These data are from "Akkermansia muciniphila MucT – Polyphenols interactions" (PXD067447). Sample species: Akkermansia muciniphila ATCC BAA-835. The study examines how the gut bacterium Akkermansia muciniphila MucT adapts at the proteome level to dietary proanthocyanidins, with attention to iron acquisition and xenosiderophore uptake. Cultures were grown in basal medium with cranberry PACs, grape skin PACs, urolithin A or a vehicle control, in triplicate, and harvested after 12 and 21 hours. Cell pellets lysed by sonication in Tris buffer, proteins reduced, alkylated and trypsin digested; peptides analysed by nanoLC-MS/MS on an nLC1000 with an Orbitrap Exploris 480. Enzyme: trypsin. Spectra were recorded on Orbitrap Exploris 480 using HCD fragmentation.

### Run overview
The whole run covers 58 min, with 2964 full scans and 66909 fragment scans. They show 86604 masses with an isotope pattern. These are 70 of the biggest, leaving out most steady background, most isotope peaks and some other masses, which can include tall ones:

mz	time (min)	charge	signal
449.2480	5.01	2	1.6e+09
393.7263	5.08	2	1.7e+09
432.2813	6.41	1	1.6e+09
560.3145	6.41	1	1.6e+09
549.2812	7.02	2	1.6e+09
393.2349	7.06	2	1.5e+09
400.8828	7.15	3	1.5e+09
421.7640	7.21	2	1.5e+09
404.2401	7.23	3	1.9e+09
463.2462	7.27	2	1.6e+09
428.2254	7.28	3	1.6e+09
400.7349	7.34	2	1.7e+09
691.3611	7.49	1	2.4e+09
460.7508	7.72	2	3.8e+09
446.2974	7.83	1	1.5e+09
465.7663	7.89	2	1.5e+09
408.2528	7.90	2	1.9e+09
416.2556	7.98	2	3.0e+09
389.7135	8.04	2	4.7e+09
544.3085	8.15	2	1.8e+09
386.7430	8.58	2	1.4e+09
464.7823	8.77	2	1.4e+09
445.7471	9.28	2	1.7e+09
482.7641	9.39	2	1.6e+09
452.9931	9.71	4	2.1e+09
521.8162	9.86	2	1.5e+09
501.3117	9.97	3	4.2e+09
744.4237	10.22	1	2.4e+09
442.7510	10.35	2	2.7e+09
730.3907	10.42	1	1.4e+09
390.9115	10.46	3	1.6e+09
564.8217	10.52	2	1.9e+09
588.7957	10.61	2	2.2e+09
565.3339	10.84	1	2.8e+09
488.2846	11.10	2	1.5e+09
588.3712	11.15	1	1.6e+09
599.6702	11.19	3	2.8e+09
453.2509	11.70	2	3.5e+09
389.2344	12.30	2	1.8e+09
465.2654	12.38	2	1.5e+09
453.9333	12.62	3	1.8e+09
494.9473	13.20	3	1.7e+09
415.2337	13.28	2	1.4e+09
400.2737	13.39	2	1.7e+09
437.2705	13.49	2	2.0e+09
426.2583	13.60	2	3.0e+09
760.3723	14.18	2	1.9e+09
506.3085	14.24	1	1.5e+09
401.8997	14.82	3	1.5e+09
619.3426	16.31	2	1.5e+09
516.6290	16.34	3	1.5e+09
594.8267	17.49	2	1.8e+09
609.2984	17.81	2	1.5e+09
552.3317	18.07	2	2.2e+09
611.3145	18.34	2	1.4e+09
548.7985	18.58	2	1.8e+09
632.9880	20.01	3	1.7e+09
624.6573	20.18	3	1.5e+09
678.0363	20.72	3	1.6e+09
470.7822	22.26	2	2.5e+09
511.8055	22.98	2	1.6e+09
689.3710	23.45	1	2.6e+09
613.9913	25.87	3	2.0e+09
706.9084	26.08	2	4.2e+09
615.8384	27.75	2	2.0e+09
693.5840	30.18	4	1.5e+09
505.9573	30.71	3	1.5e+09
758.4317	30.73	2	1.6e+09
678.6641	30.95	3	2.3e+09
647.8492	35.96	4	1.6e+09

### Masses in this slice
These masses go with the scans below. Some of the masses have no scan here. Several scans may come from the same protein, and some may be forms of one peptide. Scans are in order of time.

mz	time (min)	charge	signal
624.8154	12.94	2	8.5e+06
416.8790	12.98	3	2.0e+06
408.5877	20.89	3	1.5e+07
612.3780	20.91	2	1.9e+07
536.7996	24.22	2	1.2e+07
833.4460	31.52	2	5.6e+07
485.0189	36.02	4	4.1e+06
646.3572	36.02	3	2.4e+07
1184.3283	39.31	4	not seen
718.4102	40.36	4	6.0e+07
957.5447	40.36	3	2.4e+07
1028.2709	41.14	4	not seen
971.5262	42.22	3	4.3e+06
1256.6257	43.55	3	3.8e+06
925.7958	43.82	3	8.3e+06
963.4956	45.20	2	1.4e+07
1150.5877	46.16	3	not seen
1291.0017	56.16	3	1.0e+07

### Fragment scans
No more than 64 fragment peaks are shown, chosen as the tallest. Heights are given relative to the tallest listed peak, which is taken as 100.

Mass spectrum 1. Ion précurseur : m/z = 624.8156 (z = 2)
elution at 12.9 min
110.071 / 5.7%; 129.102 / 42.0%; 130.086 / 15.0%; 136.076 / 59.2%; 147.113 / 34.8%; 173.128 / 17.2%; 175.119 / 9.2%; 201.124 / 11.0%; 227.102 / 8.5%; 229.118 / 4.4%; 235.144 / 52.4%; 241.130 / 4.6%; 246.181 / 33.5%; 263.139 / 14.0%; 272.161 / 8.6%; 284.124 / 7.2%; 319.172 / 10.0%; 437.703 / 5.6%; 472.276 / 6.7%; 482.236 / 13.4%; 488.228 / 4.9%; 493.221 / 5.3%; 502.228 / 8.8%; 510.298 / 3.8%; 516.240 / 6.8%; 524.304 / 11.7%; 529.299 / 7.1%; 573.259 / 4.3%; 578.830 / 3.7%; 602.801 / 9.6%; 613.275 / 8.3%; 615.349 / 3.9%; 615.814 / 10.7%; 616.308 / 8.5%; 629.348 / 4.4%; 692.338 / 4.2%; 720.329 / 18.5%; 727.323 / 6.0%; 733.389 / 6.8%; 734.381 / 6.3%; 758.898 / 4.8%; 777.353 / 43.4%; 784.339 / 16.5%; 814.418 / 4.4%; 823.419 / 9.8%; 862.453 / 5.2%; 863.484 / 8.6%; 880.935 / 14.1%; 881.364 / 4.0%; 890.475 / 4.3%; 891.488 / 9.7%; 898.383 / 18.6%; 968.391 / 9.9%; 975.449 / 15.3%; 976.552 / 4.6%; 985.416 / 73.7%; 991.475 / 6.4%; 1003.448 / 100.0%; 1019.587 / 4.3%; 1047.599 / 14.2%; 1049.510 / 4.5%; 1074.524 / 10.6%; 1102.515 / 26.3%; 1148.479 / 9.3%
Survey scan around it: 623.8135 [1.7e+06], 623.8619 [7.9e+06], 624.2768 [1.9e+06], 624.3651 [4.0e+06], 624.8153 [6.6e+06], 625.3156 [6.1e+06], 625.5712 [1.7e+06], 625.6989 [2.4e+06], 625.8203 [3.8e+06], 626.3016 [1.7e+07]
Peak identities:
- y1-18, 129.102
- y1-17, 130.086
- y1, 147.113
- b2-17, 241.130
- y2, 246.181
- int. GPE, 284.124
- b8^2, 437.703
- y4, 472.276
- b9-18^2, 493.221
- b9^2, 502.228
- b4, 516.240
- y5, 529.299
- b5, 573.259
- precursor-18^2, 615.814
- a6, 692.338
- b6, 720.329
- y7, 733.389
- b7, 777.353
- a9, 975.449
- y9, 991.475
- b9, 1003.448
- a10, 1074.524
- b10, 1102.515
Hits: {"TREEGFGPEVK": "99%"}
From: Glutamyl-tRNA(Gln) amidotransferase subunit A (gatA, B2UMP4)
Likely also present: VYSNGNMYGSR, 2+, precursor 624.28. Ions: y1 175.119, b2 263.139, y3 319.172, y4 482.236, y5 613.275, y6 727.323, y7 784.339, y8 898.383, y9 985.416, y10 1148.479

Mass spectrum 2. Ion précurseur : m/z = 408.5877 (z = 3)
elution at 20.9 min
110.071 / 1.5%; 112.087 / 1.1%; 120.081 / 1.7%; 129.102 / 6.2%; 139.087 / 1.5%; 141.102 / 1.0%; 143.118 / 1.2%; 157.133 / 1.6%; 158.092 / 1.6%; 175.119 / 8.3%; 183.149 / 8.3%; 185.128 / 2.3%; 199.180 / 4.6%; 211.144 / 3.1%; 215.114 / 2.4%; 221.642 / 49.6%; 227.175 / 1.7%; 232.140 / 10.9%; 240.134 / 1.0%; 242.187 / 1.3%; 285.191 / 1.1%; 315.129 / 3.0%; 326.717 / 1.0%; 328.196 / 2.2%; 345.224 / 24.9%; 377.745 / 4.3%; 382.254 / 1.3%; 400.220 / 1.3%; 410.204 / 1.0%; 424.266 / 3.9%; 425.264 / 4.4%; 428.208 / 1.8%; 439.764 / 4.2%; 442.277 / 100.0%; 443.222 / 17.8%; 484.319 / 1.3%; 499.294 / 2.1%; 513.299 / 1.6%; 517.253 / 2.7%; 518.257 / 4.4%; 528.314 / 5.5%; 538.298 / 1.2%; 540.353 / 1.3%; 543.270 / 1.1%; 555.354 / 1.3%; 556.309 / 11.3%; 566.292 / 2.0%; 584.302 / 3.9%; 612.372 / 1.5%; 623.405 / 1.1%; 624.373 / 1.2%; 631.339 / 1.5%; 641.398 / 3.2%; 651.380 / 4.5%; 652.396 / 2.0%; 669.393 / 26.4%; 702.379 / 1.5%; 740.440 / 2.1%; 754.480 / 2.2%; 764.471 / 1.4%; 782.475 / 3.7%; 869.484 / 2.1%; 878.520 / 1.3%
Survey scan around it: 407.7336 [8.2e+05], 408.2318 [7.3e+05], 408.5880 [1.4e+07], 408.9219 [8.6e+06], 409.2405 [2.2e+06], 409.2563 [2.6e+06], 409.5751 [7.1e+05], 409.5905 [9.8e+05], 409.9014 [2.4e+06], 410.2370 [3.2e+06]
Peak identities:
- imm R-17, 112.087
- y1-17, 158.092
- y1, 175.119
- int. IP-28, 183.149
- a2, 199.180
- int. IP, 211.144
- y2-17, 215.114
- y4^2, 221.642
- b2, 227.175
- y2, 232.140
- int. LK, 242.187
- int. EAGG, 315.129
- y3-17, 328.196
- y3, 345.224
- y4-18, 424.266
- y4, 442.277
- y10^2, 499.294
- b5, 555.354
- b6, 612.372
- a7, 641.398
- b7-18, 651.380
- b7, 669.393
- y8, 740.440
- a8, 754.480
- b8-18, 764.471
- b8, 782.475
- y9, 869.484
Hits: {"LLKEAGGIPLGR": "99%"}
From: Glutamyl-tRNA(Gln) amidotransferase subunit A (gatA, B2UMP4)

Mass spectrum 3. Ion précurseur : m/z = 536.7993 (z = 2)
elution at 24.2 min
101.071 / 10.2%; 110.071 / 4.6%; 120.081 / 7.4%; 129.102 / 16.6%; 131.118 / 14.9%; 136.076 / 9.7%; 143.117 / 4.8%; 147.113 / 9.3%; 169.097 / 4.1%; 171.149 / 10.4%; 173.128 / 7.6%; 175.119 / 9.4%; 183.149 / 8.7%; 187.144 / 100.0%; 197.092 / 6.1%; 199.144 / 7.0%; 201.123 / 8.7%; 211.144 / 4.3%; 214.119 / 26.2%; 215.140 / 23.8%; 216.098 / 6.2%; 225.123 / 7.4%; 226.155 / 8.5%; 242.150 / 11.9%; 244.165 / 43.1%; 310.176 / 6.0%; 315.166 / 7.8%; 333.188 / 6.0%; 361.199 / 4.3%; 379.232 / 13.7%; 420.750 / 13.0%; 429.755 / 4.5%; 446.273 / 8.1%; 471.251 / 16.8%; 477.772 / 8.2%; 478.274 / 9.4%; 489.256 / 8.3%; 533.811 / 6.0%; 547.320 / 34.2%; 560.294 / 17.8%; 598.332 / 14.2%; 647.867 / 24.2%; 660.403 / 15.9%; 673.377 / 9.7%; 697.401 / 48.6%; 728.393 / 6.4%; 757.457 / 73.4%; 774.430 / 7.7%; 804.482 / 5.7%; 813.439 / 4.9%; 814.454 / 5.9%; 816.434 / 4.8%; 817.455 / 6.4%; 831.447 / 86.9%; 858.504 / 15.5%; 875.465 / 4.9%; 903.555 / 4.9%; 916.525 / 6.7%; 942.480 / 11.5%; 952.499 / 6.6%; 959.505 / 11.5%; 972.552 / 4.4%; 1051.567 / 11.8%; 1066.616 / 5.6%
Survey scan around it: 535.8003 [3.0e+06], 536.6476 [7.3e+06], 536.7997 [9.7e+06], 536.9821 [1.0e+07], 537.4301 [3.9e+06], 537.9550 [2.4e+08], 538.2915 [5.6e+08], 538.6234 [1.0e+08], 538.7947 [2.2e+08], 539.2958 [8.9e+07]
Peak identities:
- imm Q, 101.071
- y1, 175.119
- b2-17, 225.123
- b2, 242.150
- y2, 361.199
- y8-18^2, 471.251
- y3, 489.256
- y4, 560.294
- y5, 673.377
- y6, 774.430
- y7-18, 813.439
- y7, 831.447
- y8-17, 942.480
- y8, 959.505
Hits: {"IQGTLAQWR": "99%"}
From: Glutamyl-tRNA(Gln) amidotransferase subunit A (gatA, B2UMP4)
Likely also present: TIVVEYVARVPHPK, 3+, precursor 536.65. Ions: y1 147.113, b2 215.140, y2 244.165, y4 478.274, y7 804.482, y8 903.555, y9 1066.616

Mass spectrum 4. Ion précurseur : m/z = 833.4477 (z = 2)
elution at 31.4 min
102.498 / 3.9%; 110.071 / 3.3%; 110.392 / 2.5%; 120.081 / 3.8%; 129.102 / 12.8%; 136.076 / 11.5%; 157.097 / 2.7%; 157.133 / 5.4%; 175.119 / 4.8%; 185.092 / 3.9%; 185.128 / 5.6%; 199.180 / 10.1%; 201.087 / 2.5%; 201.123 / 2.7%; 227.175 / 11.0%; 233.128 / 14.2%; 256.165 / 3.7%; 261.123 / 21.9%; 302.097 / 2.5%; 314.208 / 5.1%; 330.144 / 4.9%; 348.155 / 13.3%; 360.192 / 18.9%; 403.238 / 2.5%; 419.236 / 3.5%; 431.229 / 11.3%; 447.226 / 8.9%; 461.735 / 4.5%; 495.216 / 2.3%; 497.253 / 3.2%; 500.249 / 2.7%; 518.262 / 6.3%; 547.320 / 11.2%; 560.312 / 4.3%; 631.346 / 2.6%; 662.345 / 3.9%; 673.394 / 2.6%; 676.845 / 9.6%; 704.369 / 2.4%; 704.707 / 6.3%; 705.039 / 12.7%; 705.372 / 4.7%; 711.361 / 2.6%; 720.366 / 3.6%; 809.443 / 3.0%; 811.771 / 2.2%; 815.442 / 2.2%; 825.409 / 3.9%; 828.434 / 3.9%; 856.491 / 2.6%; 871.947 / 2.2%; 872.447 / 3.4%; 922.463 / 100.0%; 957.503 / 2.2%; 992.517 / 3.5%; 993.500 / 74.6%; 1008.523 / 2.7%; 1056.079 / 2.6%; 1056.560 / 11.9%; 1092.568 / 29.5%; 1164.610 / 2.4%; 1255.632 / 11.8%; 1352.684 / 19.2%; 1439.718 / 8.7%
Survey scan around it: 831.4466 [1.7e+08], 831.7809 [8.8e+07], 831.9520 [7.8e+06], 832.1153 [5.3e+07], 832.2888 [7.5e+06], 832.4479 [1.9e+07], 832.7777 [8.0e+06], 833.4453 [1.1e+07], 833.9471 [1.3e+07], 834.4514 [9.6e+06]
Peak identities:
- imm Y, 136.076
- int. SP-28, 157.097
- y1, 175.119
- int. SP, 185.092
- a2, 199.180
- int. LS, 201.123
- b2, 227.175
- int. PY-28, 233.128
- int. PY, 261.123
- b3, 314.208
- int. SPY-18, 330.144
- int. SPY, 348.155
- int. PYV, 360.192
- int. PYVA, 431.229
- int. SPYV, 447.226
- y8^2, 461.735
- y9^2, 497.253
- y5, 547.320
- y6, 662.345
- b6, 673.394
- y12^2, 676.845
- y13-18^2, 711.361
- y13^2, 720.366
- y7, 825.409
- y8, 922.463
- y9, 993.500
- y10, 1092.568
- y11, 1255.632
- y12, 1352.684
- y13, 1439.718
Hits: {"LLSPYVAPYDATSIR": "99%"}
From: Glutamyl-tRNA(Gln) amidotransferase subunit A (gatA, B2UMP4)

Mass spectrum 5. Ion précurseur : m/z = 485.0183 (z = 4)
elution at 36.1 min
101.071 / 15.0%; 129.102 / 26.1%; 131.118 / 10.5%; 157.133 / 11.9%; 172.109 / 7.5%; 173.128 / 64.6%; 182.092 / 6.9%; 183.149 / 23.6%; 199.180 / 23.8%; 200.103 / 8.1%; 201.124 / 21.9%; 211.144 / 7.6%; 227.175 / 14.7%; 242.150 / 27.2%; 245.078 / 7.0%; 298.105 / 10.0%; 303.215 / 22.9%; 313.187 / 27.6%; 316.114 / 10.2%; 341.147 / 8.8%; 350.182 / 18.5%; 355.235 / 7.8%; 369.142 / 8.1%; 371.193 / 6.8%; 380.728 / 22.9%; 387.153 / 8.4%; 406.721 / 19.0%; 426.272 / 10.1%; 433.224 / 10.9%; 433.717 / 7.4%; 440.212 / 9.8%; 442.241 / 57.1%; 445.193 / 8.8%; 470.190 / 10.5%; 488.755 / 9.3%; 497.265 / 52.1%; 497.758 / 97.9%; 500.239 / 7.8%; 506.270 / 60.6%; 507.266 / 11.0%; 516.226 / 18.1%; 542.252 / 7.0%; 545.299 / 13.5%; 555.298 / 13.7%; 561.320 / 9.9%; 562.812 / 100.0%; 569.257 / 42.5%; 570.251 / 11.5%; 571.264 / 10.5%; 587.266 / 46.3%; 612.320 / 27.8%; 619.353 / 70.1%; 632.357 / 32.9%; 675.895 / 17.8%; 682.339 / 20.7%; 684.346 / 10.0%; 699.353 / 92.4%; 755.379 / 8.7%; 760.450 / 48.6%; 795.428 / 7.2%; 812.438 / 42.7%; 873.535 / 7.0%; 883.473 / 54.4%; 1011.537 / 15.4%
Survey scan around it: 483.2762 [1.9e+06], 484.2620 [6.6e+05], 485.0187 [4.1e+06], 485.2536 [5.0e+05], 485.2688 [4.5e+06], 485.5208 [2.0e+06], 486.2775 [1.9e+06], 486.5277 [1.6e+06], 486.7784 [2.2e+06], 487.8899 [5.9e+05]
Peak identities:
- imm Q, 101.071
- y1-18, 129.102
- int. QA-28, 172.109
- a2, 173.128
- int. IL-28, 199.180
- int. QA, 200.103
- b2, 201.124
- int. IL, 227.175
- int. LQ, 242.150
- int. ED, 245.078
- int. EDA-18, 298.105
- y2, 303.215
- int. LQA, 313.187
- int. EDA, 316.114
- y6^2, 350.182
- int. LLQ, 355.235
- int. DAAI, 371.193
- int. EDAA, 387.153
- y7^2, 406.721
- int. LLQA, 426.272
- y8^2, 442.241
- b4, 445.193
- y9-18^2, 497.265
- y9-17^2, 497.758
- y9^2, 506.270
- b5, 516.226
- y4, 555.298
- y10^2, 562.812
- b6-18, 569.257
- b6, 587.266
- y5, 612.320
- y11^2, 619.353
- y12^2, 675.895
- b7-18, 682.339
- y6, 699.353
- b8-18, 795.428
- y7, 812.438
- y8, 883.473
- y9, 1011.537
Hits: {"TVEDAAILLQAISGHDRK": "99%"}
From: Glutamyl-tRNA(Gln) amidotransferase subunit A (gatA, B2UMP4)

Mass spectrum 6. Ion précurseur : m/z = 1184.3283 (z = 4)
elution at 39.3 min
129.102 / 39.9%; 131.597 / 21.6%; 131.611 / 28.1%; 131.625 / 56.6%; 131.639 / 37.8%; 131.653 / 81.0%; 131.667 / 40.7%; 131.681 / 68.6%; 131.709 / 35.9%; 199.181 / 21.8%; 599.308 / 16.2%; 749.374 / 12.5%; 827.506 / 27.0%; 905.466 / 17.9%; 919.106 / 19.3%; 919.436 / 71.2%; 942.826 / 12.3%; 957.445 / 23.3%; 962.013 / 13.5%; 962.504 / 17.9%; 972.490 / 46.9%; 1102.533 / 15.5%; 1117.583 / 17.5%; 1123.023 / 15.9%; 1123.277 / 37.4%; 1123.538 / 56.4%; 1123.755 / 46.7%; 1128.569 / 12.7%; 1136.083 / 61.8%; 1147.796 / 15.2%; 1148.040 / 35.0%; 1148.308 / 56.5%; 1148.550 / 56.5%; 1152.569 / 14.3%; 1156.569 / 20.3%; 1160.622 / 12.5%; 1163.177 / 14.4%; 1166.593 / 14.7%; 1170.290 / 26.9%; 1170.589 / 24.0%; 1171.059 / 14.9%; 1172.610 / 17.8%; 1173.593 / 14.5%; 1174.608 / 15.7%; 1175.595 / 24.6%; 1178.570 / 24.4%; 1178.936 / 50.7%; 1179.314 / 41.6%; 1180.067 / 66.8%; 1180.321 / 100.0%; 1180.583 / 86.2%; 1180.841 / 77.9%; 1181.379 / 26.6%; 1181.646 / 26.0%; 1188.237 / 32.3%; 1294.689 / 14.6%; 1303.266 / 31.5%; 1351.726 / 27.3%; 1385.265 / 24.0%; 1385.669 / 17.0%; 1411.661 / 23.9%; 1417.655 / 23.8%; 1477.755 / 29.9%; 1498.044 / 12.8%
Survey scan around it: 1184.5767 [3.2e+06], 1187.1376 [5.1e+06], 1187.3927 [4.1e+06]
Peak identities: -
Hits: unknown

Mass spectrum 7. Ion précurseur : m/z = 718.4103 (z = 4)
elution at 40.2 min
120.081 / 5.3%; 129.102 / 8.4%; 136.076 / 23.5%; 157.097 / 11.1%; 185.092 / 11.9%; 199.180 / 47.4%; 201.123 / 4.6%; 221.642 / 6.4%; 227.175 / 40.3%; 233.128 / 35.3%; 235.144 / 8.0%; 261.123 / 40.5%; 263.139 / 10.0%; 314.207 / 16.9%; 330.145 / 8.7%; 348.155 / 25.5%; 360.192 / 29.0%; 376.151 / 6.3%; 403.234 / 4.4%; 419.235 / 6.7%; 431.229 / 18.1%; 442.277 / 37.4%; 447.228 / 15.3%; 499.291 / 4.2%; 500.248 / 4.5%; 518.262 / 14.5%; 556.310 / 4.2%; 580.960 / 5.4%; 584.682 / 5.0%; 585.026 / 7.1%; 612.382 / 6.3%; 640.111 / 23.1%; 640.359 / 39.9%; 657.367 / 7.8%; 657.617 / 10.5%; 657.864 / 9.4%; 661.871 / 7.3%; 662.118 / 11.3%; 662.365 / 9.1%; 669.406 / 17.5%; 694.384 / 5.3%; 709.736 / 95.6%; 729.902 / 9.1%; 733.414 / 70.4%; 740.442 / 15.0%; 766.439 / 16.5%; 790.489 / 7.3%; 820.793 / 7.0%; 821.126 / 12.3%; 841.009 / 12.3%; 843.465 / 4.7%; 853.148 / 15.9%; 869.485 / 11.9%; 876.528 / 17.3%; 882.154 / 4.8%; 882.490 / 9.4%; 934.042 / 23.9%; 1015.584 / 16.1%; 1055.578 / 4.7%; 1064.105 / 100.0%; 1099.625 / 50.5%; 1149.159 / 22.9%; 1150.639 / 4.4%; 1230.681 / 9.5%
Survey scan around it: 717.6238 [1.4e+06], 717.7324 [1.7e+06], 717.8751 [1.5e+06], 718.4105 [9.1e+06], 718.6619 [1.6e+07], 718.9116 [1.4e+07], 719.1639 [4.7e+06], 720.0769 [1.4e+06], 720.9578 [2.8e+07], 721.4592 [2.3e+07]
Compared with scan 4, this peptide measures about 1204.73 Da heavier. The peaks in common include scan 4's b2 and b3. Shifted by that mass, divided by the ion's charge: that scan's y8^2 to 1064.105 (y20^2 here), y9^2 to 1099.625 (y21^2 here).
Peak identities:
- imm Y, 136.076
- int. SP-28, 157.097
- int. SP, 185.092
- a2, 199.180
- int. LS, 201.123
- y4^2, 221.642
- b2, 227.175
- int. PY-28, 233.128
- int. YV-28, 235.144
- int. PY, 261.123
- int. YV, 263.139
- b3, 314.207
- int. SPY-18, 330.145
- int. SPY, 348.155
- int. PYV, 360.192
- int. PYD, 376.151
- int. PYVA, 431.229
- y4, 442.277
- y10^2, 499.291
- b5-18, 556.310
- y17^3, 584.682
- y6, 612.382
- y24^4, 640.111
- y24^4 iso1, 640.359
- y25^4, 661.871
- y25^4 iso1, 662.118
- y25^4 iso2, 662.365
- y7, 669.406
- y20^3, 709.736
- y21^3, 733.414
- y8, 740.442
- y22^3, 766.439
- y15^2, 790.489
- y23^3, 820.793
- y23^3 iso1, 821.126
- y16^2, 841.009
- y24^3, 853.148
- y9, 869.485
- y17^2, 876.528
- y25^3, 882.154
- y25^3 iso1, 882.490
- y18^2, 934.042
- y19^2, 1015.584
- y20-17^2, 1055.578
- y20^2, 1064.105
- y21^2, 1099.625
- y22^2, 1149.159
- y23^2, 1230.681
Hits: {"LLSPYVAPYDATSIRLLKEAGGIPLGR": "99%"}
From: Glutamyl-tRNA(Gln) amidotransferase subunit A (gatA, B2UMP4)

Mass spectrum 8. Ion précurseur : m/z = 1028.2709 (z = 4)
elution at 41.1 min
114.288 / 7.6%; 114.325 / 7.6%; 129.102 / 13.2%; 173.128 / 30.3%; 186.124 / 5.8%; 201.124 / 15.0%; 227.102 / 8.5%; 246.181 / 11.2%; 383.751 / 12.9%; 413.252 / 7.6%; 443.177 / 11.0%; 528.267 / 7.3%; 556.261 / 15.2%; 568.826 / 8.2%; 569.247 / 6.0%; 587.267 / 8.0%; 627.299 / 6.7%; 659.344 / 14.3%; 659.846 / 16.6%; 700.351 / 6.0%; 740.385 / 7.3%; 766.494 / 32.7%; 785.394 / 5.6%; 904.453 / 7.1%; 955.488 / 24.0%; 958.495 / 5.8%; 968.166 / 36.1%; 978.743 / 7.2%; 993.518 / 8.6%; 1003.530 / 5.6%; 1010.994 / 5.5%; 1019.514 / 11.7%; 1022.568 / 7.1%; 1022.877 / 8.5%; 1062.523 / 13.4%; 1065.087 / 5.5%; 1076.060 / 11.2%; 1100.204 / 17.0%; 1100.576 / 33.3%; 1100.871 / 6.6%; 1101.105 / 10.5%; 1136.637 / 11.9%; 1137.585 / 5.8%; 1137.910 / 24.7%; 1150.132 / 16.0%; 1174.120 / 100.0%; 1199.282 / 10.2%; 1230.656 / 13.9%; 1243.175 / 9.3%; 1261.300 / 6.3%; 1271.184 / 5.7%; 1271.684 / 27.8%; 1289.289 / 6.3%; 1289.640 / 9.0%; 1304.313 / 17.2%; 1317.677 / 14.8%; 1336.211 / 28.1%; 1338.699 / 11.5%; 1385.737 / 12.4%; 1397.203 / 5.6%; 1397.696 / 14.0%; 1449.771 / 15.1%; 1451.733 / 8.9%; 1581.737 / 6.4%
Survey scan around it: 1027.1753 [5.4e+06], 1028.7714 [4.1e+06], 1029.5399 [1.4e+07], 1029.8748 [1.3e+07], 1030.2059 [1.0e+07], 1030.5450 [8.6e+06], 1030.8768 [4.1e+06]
Peak identities:
- y1-18, 129.102
- a2, 173.128
- b2, 201.124
- y2, 246.181
- b6, 587.267
- y12^2, 659.344
- y12^2 iso1, 659.846
- b7, 700.351
- y32^3, 1137.585
- y12, 1317.677
- b27^2, 1397.203
- b27^2 iso1, 1397.696
Hits: {"TVEDAAILLQAISGHDRKDSTSANCPVPDFEAALGRDVK": "60%"}
From: Glutamyl-tRNA(Gln) amidotransferase subunit A (gatA, B2UMP4), if the peptide is right

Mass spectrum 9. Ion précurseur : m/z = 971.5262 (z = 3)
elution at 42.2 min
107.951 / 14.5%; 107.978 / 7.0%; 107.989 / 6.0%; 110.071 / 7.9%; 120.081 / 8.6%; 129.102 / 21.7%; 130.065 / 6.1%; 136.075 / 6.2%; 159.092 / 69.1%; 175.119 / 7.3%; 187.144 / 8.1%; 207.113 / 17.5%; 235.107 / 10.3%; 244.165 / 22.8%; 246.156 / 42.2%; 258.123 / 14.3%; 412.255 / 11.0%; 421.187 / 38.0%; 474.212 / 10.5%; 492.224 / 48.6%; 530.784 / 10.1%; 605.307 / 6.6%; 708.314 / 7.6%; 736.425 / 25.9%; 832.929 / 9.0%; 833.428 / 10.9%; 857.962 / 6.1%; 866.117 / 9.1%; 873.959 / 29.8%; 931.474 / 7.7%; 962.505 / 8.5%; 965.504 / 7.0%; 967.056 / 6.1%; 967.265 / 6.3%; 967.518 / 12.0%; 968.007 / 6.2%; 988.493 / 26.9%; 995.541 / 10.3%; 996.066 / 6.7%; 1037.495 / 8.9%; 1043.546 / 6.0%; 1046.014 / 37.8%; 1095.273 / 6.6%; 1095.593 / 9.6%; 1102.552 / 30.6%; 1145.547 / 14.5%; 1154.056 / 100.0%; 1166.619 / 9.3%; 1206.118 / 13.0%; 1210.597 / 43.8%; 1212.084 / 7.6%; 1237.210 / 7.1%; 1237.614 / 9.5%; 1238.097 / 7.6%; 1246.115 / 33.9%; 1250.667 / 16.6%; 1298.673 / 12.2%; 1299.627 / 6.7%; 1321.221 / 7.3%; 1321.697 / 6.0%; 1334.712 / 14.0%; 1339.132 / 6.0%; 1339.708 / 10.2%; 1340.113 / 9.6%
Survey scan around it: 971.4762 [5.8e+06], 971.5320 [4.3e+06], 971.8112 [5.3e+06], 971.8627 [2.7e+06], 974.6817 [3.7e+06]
Peak identities:
- imm F, 120.081
- y1-18, 129.102
- y2, 244.165
- y4, 412.255
- b15^2, 832.929
- b15^2 iso1, 833.428
- b18^2, 995.541
- b22^2, 1166.619
- b24^2, 1250.667
- b26^2, 1334.712
Hits: {"SLVARDFAEAFSRVDIIVGPTSPAPAPK picked at isotope +1": "55%"}
From: Glutamyl-tRNA(Gln) amidotransferase subunit A (gatA, B2UMP4), if the peptide is right

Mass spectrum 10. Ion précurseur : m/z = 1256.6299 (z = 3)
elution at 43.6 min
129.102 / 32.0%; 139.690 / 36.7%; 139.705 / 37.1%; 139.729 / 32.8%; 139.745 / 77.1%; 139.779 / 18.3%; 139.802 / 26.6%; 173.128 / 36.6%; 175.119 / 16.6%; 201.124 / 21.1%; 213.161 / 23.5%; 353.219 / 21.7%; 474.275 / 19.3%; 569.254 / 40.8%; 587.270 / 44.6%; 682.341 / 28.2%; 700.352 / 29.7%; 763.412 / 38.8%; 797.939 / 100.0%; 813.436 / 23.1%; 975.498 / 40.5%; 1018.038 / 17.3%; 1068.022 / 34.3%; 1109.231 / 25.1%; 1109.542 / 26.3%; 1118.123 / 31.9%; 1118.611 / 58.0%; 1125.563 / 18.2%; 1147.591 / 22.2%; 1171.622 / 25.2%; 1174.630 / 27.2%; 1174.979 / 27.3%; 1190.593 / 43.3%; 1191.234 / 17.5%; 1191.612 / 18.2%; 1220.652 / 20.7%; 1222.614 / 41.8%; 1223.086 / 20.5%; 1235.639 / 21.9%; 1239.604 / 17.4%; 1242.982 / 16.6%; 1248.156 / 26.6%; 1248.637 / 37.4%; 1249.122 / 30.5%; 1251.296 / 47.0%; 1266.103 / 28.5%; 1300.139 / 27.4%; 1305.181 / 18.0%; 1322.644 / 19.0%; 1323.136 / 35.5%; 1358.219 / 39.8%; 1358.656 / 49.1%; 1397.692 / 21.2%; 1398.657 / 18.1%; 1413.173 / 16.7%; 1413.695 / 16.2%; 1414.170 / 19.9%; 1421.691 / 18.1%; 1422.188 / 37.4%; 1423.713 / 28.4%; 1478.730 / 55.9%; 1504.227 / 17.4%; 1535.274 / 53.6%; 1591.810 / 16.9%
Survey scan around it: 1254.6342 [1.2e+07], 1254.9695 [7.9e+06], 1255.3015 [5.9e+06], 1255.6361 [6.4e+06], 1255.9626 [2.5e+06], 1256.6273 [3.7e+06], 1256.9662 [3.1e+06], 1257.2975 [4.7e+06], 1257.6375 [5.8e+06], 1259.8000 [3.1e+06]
Compared with scan 5, the neutral mass is about 1830.82 Da heavier. The peaks in common include that scan's b2 and b6. Shifted by that mass, divided by the ion's charge: scan 5's y9^2 to 1421.691 (y27^2 here).
Peak identities:
- a2, 173.128
- y1, 175.119
- b2, 201.124
- b6-18, 569.254
- b6, 587.270
- b7-18, 682.341
- b7, 700.352
- y7, 763.412
- b8, 813.436
- y9, 975.498
- y11, 1171.622
- y27-17^2, 1413.173
- y27^2, 1421.691
- y27^2 iso1, 1422.188
Hits: {"TVEDAAILLQAISGHDRKDSTSANCPVPDFEAALGR": "90%"}
From: Glutamyl-tRNA(Gln) amidotransferase subunit A (gatA, B2UMP4)

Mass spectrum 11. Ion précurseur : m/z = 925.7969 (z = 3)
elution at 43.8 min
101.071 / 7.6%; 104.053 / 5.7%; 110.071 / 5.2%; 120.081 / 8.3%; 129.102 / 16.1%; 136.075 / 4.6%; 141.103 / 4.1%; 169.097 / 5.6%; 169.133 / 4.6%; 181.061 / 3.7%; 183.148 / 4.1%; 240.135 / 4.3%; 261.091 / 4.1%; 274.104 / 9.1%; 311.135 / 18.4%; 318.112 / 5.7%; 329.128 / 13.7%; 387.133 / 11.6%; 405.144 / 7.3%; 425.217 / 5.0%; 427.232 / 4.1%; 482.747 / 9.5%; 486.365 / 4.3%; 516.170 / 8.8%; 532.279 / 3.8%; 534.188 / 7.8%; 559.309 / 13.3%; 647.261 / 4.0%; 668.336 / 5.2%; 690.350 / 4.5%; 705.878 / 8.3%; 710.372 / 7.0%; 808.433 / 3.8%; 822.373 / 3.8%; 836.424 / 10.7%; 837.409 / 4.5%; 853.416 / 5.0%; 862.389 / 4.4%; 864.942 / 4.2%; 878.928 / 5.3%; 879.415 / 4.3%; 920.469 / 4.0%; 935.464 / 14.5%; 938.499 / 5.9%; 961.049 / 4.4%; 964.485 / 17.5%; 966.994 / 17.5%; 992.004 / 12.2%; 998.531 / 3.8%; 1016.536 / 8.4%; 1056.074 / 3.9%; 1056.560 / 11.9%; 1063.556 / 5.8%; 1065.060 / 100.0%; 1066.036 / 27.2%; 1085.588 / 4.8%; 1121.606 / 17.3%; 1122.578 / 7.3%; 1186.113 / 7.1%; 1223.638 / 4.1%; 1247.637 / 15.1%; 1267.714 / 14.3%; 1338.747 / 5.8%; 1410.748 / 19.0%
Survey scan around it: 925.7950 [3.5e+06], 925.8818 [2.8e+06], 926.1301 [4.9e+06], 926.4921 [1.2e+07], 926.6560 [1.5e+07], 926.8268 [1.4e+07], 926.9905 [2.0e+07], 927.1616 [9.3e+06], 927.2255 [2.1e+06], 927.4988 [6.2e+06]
Peak identities:
- imm Q, 101.071
- imm M, 104.053
- imm H, 110.071
- imm F, 120.081
- y1-18, 129.102
- int. AP-28, 141.103
- int. AP, 169.097
- int. ME, 261.091
- b3, 274.104
- int. GME, 318.112
- b4-18, 387.133
- b4, 405.144
- y4, 486.365
- b5-18, 516.170
- b5, 534.188
- b6, 647.261
- y14^2, 864.942
- y15^2, 938.499
- y16^2, 966.994
- y17^2, 1016.536
- y18-17^2, 1056.560
- y18^2, 1065.060
- y19^2, 1121.606
- y20^2, 1186.113
- y10, 1267.714
- y11, 1338.747
Hits: {"ESGMELPVGFQMMAPHFREDLLLK": "90%"}
From: Glutamyl-tRNA(Gln) amidotransferase subunit A (gatA, B2UMP4)

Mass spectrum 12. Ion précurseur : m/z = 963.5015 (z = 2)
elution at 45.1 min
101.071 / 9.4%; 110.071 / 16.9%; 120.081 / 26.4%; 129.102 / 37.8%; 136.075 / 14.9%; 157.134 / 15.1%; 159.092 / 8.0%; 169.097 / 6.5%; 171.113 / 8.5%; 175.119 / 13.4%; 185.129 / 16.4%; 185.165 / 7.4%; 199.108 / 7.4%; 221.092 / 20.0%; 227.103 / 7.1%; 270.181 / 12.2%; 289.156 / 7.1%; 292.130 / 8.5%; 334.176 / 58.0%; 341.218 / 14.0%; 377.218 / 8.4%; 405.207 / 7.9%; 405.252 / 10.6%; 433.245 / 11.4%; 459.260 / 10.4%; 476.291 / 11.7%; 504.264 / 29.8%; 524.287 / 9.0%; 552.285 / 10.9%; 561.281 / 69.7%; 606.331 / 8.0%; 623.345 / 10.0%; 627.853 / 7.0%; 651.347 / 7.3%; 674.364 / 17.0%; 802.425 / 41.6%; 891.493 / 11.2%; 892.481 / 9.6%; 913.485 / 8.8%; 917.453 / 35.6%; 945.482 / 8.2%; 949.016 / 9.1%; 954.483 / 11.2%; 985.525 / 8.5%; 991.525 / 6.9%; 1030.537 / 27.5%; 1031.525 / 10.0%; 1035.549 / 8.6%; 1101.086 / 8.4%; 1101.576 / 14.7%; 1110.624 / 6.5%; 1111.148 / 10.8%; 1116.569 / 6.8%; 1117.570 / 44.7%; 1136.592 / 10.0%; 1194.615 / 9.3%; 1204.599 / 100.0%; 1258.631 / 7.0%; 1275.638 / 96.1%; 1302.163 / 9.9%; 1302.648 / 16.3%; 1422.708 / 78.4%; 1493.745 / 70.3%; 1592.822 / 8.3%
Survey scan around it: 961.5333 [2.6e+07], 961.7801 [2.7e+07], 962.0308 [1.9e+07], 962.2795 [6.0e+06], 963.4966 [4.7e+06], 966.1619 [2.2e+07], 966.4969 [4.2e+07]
Peak identities:
- imm Q, 101.071
- imm F, 120.081
- imm Y, 136.075
- int. GL, 171.113
- y1, 175.119
- b2, 221.092
- int. GLV, 270.181
- b3, 334.176
- int. GLVA, 341.218
- a4, 405.252
- b4, 433.245
- y4, 504.264
- y5, 561.281
- b6, 651.347
- y6, 674.364
- y7, 802.425
- y8, 917.453
- precursor-18^2, 954.483
- b10-18, 991.525
- y9, 1030.537
- y10, 1117.570
- y11, 1204.599
- y12, 1275.638
- y14, 1493.745
- y15, 1592.822
Hits: {"YGLVAFASSLDQIGPMTR": "90%"}
From: Glutamyl-tRNA(Gln) amidotransferase subunit A (gatA, B2UMP4)

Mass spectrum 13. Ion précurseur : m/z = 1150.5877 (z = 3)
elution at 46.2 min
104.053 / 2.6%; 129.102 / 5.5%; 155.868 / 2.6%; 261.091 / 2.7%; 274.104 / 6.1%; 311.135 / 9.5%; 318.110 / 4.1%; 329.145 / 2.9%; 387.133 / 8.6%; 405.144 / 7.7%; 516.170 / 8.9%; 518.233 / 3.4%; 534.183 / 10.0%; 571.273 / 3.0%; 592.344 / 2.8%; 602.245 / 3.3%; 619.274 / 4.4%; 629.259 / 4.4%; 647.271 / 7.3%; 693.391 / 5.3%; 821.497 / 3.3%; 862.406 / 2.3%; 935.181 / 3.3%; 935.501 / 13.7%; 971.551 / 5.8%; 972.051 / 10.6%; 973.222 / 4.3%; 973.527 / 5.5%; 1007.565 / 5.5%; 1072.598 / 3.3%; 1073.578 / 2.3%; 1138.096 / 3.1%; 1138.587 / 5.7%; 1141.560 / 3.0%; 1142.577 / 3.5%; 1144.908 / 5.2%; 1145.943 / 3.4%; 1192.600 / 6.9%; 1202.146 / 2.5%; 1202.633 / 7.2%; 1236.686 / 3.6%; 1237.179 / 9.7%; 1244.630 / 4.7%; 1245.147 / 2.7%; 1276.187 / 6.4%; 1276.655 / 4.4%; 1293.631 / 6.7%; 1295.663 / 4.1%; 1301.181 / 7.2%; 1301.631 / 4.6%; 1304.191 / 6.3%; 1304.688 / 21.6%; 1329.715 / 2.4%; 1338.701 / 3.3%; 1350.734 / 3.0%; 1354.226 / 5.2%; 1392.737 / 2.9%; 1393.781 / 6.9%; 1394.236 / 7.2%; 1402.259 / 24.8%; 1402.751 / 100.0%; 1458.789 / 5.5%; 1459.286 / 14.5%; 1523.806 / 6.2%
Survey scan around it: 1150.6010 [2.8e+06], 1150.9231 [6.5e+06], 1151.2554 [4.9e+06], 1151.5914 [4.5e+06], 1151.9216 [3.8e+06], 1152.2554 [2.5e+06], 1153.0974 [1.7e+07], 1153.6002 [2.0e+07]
Against scan 11, the neutral mass is about 674.37 Da heavier. Shared peaks include scan 11's b3, b4, b5 and b6. Moved by the same mass, divided by the ion's charge: that scan's y14^2 to 1202.146 (y21^2 here), y16^2 to 1304.191 (y23^2 here), y18^2 to 1402.259 (y25^2 here), y19^2 to 1458.789 (y26^2 here).
Peak identities:
- imm M, 104.053
- y1-18, 129.102
- b3, 274.104
- int. GME, 318.110
- b4-18, 387.133
- b4, 405.144
- b5-18, 516.170
- b5, 534.183
- y6, 592.344
- a6, 619.274
- b6-18, 629.259
- b6, 647.271
- y7, 693.391
- y8, 821.497
- y17^2, 971.551
- y17^2 iso1, 972.051
- y19^2, 1072.598
- y20^2, 1138.096
- precursor-17^3, 1144.908
- y21^2, 1202.146
- y23-17^2, 1295.663
- y23^2, 1304.191
- y25^2, 1402.259
- y26^2, 1458.789
- y26^2 iso1, 1459.286
Hits: {"ESGMELPVGFQMMAPHFREDLLLKTGFALGK": "90%"}
From: Glutamyl-tRNA(Gln) amidotransferase subunit A (gatA, B2UMP4)

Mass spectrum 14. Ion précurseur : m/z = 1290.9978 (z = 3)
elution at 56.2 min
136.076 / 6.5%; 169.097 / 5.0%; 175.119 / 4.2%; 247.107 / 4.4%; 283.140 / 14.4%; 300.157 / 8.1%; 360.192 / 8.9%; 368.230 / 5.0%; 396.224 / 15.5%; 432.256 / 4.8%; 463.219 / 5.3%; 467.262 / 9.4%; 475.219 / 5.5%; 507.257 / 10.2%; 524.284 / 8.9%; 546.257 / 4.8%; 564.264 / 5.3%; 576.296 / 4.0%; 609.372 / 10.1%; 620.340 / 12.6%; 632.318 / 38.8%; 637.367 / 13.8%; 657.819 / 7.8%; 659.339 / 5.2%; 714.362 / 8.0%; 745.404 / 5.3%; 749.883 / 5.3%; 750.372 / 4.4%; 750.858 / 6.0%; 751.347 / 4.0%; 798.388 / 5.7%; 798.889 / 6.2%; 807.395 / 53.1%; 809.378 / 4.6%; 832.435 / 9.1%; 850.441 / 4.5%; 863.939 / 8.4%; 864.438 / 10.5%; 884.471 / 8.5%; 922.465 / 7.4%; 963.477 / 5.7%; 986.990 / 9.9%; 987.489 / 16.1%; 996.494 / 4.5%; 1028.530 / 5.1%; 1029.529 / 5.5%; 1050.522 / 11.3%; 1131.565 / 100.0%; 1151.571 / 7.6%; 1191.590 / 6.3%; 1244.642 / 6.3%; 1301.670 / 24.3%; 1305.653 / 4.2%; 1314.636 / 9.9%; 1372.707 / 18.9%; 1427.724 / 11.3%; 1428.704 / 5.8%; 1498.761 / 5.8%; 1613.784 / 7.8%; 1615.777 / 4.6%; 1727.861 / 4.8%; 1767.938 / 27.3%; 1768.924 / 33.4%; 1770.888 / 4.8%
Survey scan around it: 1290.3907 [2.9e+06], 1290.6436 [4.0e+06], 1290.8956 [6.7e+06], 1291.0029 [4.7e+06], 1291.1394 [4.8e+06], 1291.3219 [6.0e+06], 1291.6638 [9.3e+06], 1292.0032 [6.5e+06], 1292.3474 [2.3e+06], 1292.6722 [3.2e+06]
Peak identities:
- imm Y, 136.076
- int. PA, 169.097
- y1, 175.119
- int. PAN, 283.140
- int. ALD, 300.157
- int. IPAN, 396.224
- y4, 432.256
- int. YLAD, 463.219
- int. PANLA, 467.262
- int. PANLAG, 524.284
- y6, 632.318
- b12^2, 657.819
- b13^2, 714.362
- y7, 745.404
- b14^2, 749.883
- b15-18^2, 798.388
- b15-17^2, 798.889
- b15^2, 807.395
- b8, 809.378
- y8, 832.435
- b16^2, 863.939
- b16^2 iso1, 864.438
- y18^2, 884.471
- b9, 922.465
- y9, 963.477
- b18-18^2, 986.990
- b18-18^2 iso1, 987.489
- b10, 1050.522
- y11, 1131.565
- b11, 1151.571
- y12, 1244.642
- y13, 1301.670
- b25-17^2, 1305.653
- b12, 1314.636
- y14, 1372.707
- b13, 1427.724
- b14, 1498.761
- b15, 1613.784
- y18, 1767.938
Hits: {"IGDSALDHLQTYLADIYTIPANLAGLPAMSIPCGTVR": "99%"}
From: Glutamyl-tRNA(Gln) amidotransferase subunit A (gatA, B2UMP4)

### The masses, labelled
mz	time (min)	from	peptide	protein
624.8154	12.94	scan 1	TREEGFGPEVK	gatA
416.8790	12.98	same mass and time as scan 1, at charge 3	TREEGFGPEVK	gatA
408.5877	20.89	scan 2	LLKEAGGIPLGR	gatA
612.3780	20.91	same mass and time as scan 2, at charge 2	LLKEAGGIPLGR	gatA
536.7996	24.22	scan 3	IQGTLAQWR	gatA
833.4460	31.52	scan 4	LLSPYVAPYDATSIR	gatA
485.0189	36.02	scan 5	TVEDAAILLQAISGHDRK	gatA
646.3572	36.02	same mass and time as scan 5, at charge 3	TVEDAAILLQAISGHDRK	gatA
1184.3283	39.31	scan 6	no label	-
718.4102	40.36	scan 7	LLSPYVAPYDATSIRLLKEAGGIPLGR	gatA
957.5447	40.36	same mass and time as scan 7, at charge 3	LLSPYVAPYDATSIRLLKEAGGIPLGR	gatA
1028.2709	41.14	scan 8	TVEDAAILLQAISGHDRKDSTSANCPVPDFEAALGRDVK (uncertain)	gatA, if the peptide is right
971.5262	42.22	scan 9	SLVARDFAEAFSRVDIIVGPTSPAPAPK picked at isotope +1 (uncertain)	gatA, if the peptide is right
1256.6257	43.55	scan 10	TVEDAAILLQAISGHDRKDSTSANCPVPDFEAALGR	gatA
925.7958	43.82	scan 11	ESGMELPVGFQMMAPHFREDLLLK	gatA
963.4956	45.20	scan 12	YGLVAFASSLDQIGPMTR	gatA
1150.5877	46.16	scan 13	ESGMELPVGFQMMAPHFREDLLLKTGFALGK	gatA
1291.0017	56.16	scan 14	IGDSALDHLQTYLADIYTIPANLAGLPAMSIPCGTVR	gatA

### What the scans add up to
- Scans 1, 2, 3, 4, 5, 7, 10, 11, 12, 13 and 14: 11 peptides of Glutamyl-tRNA(Gln) amidotransferase subunit A (gatA, B2UMP4). These scans cover residues 4-12, 87-113, 193-246, 338-348 and 403-470 of its 470 residues. Scans 8 and 9 may belong here too.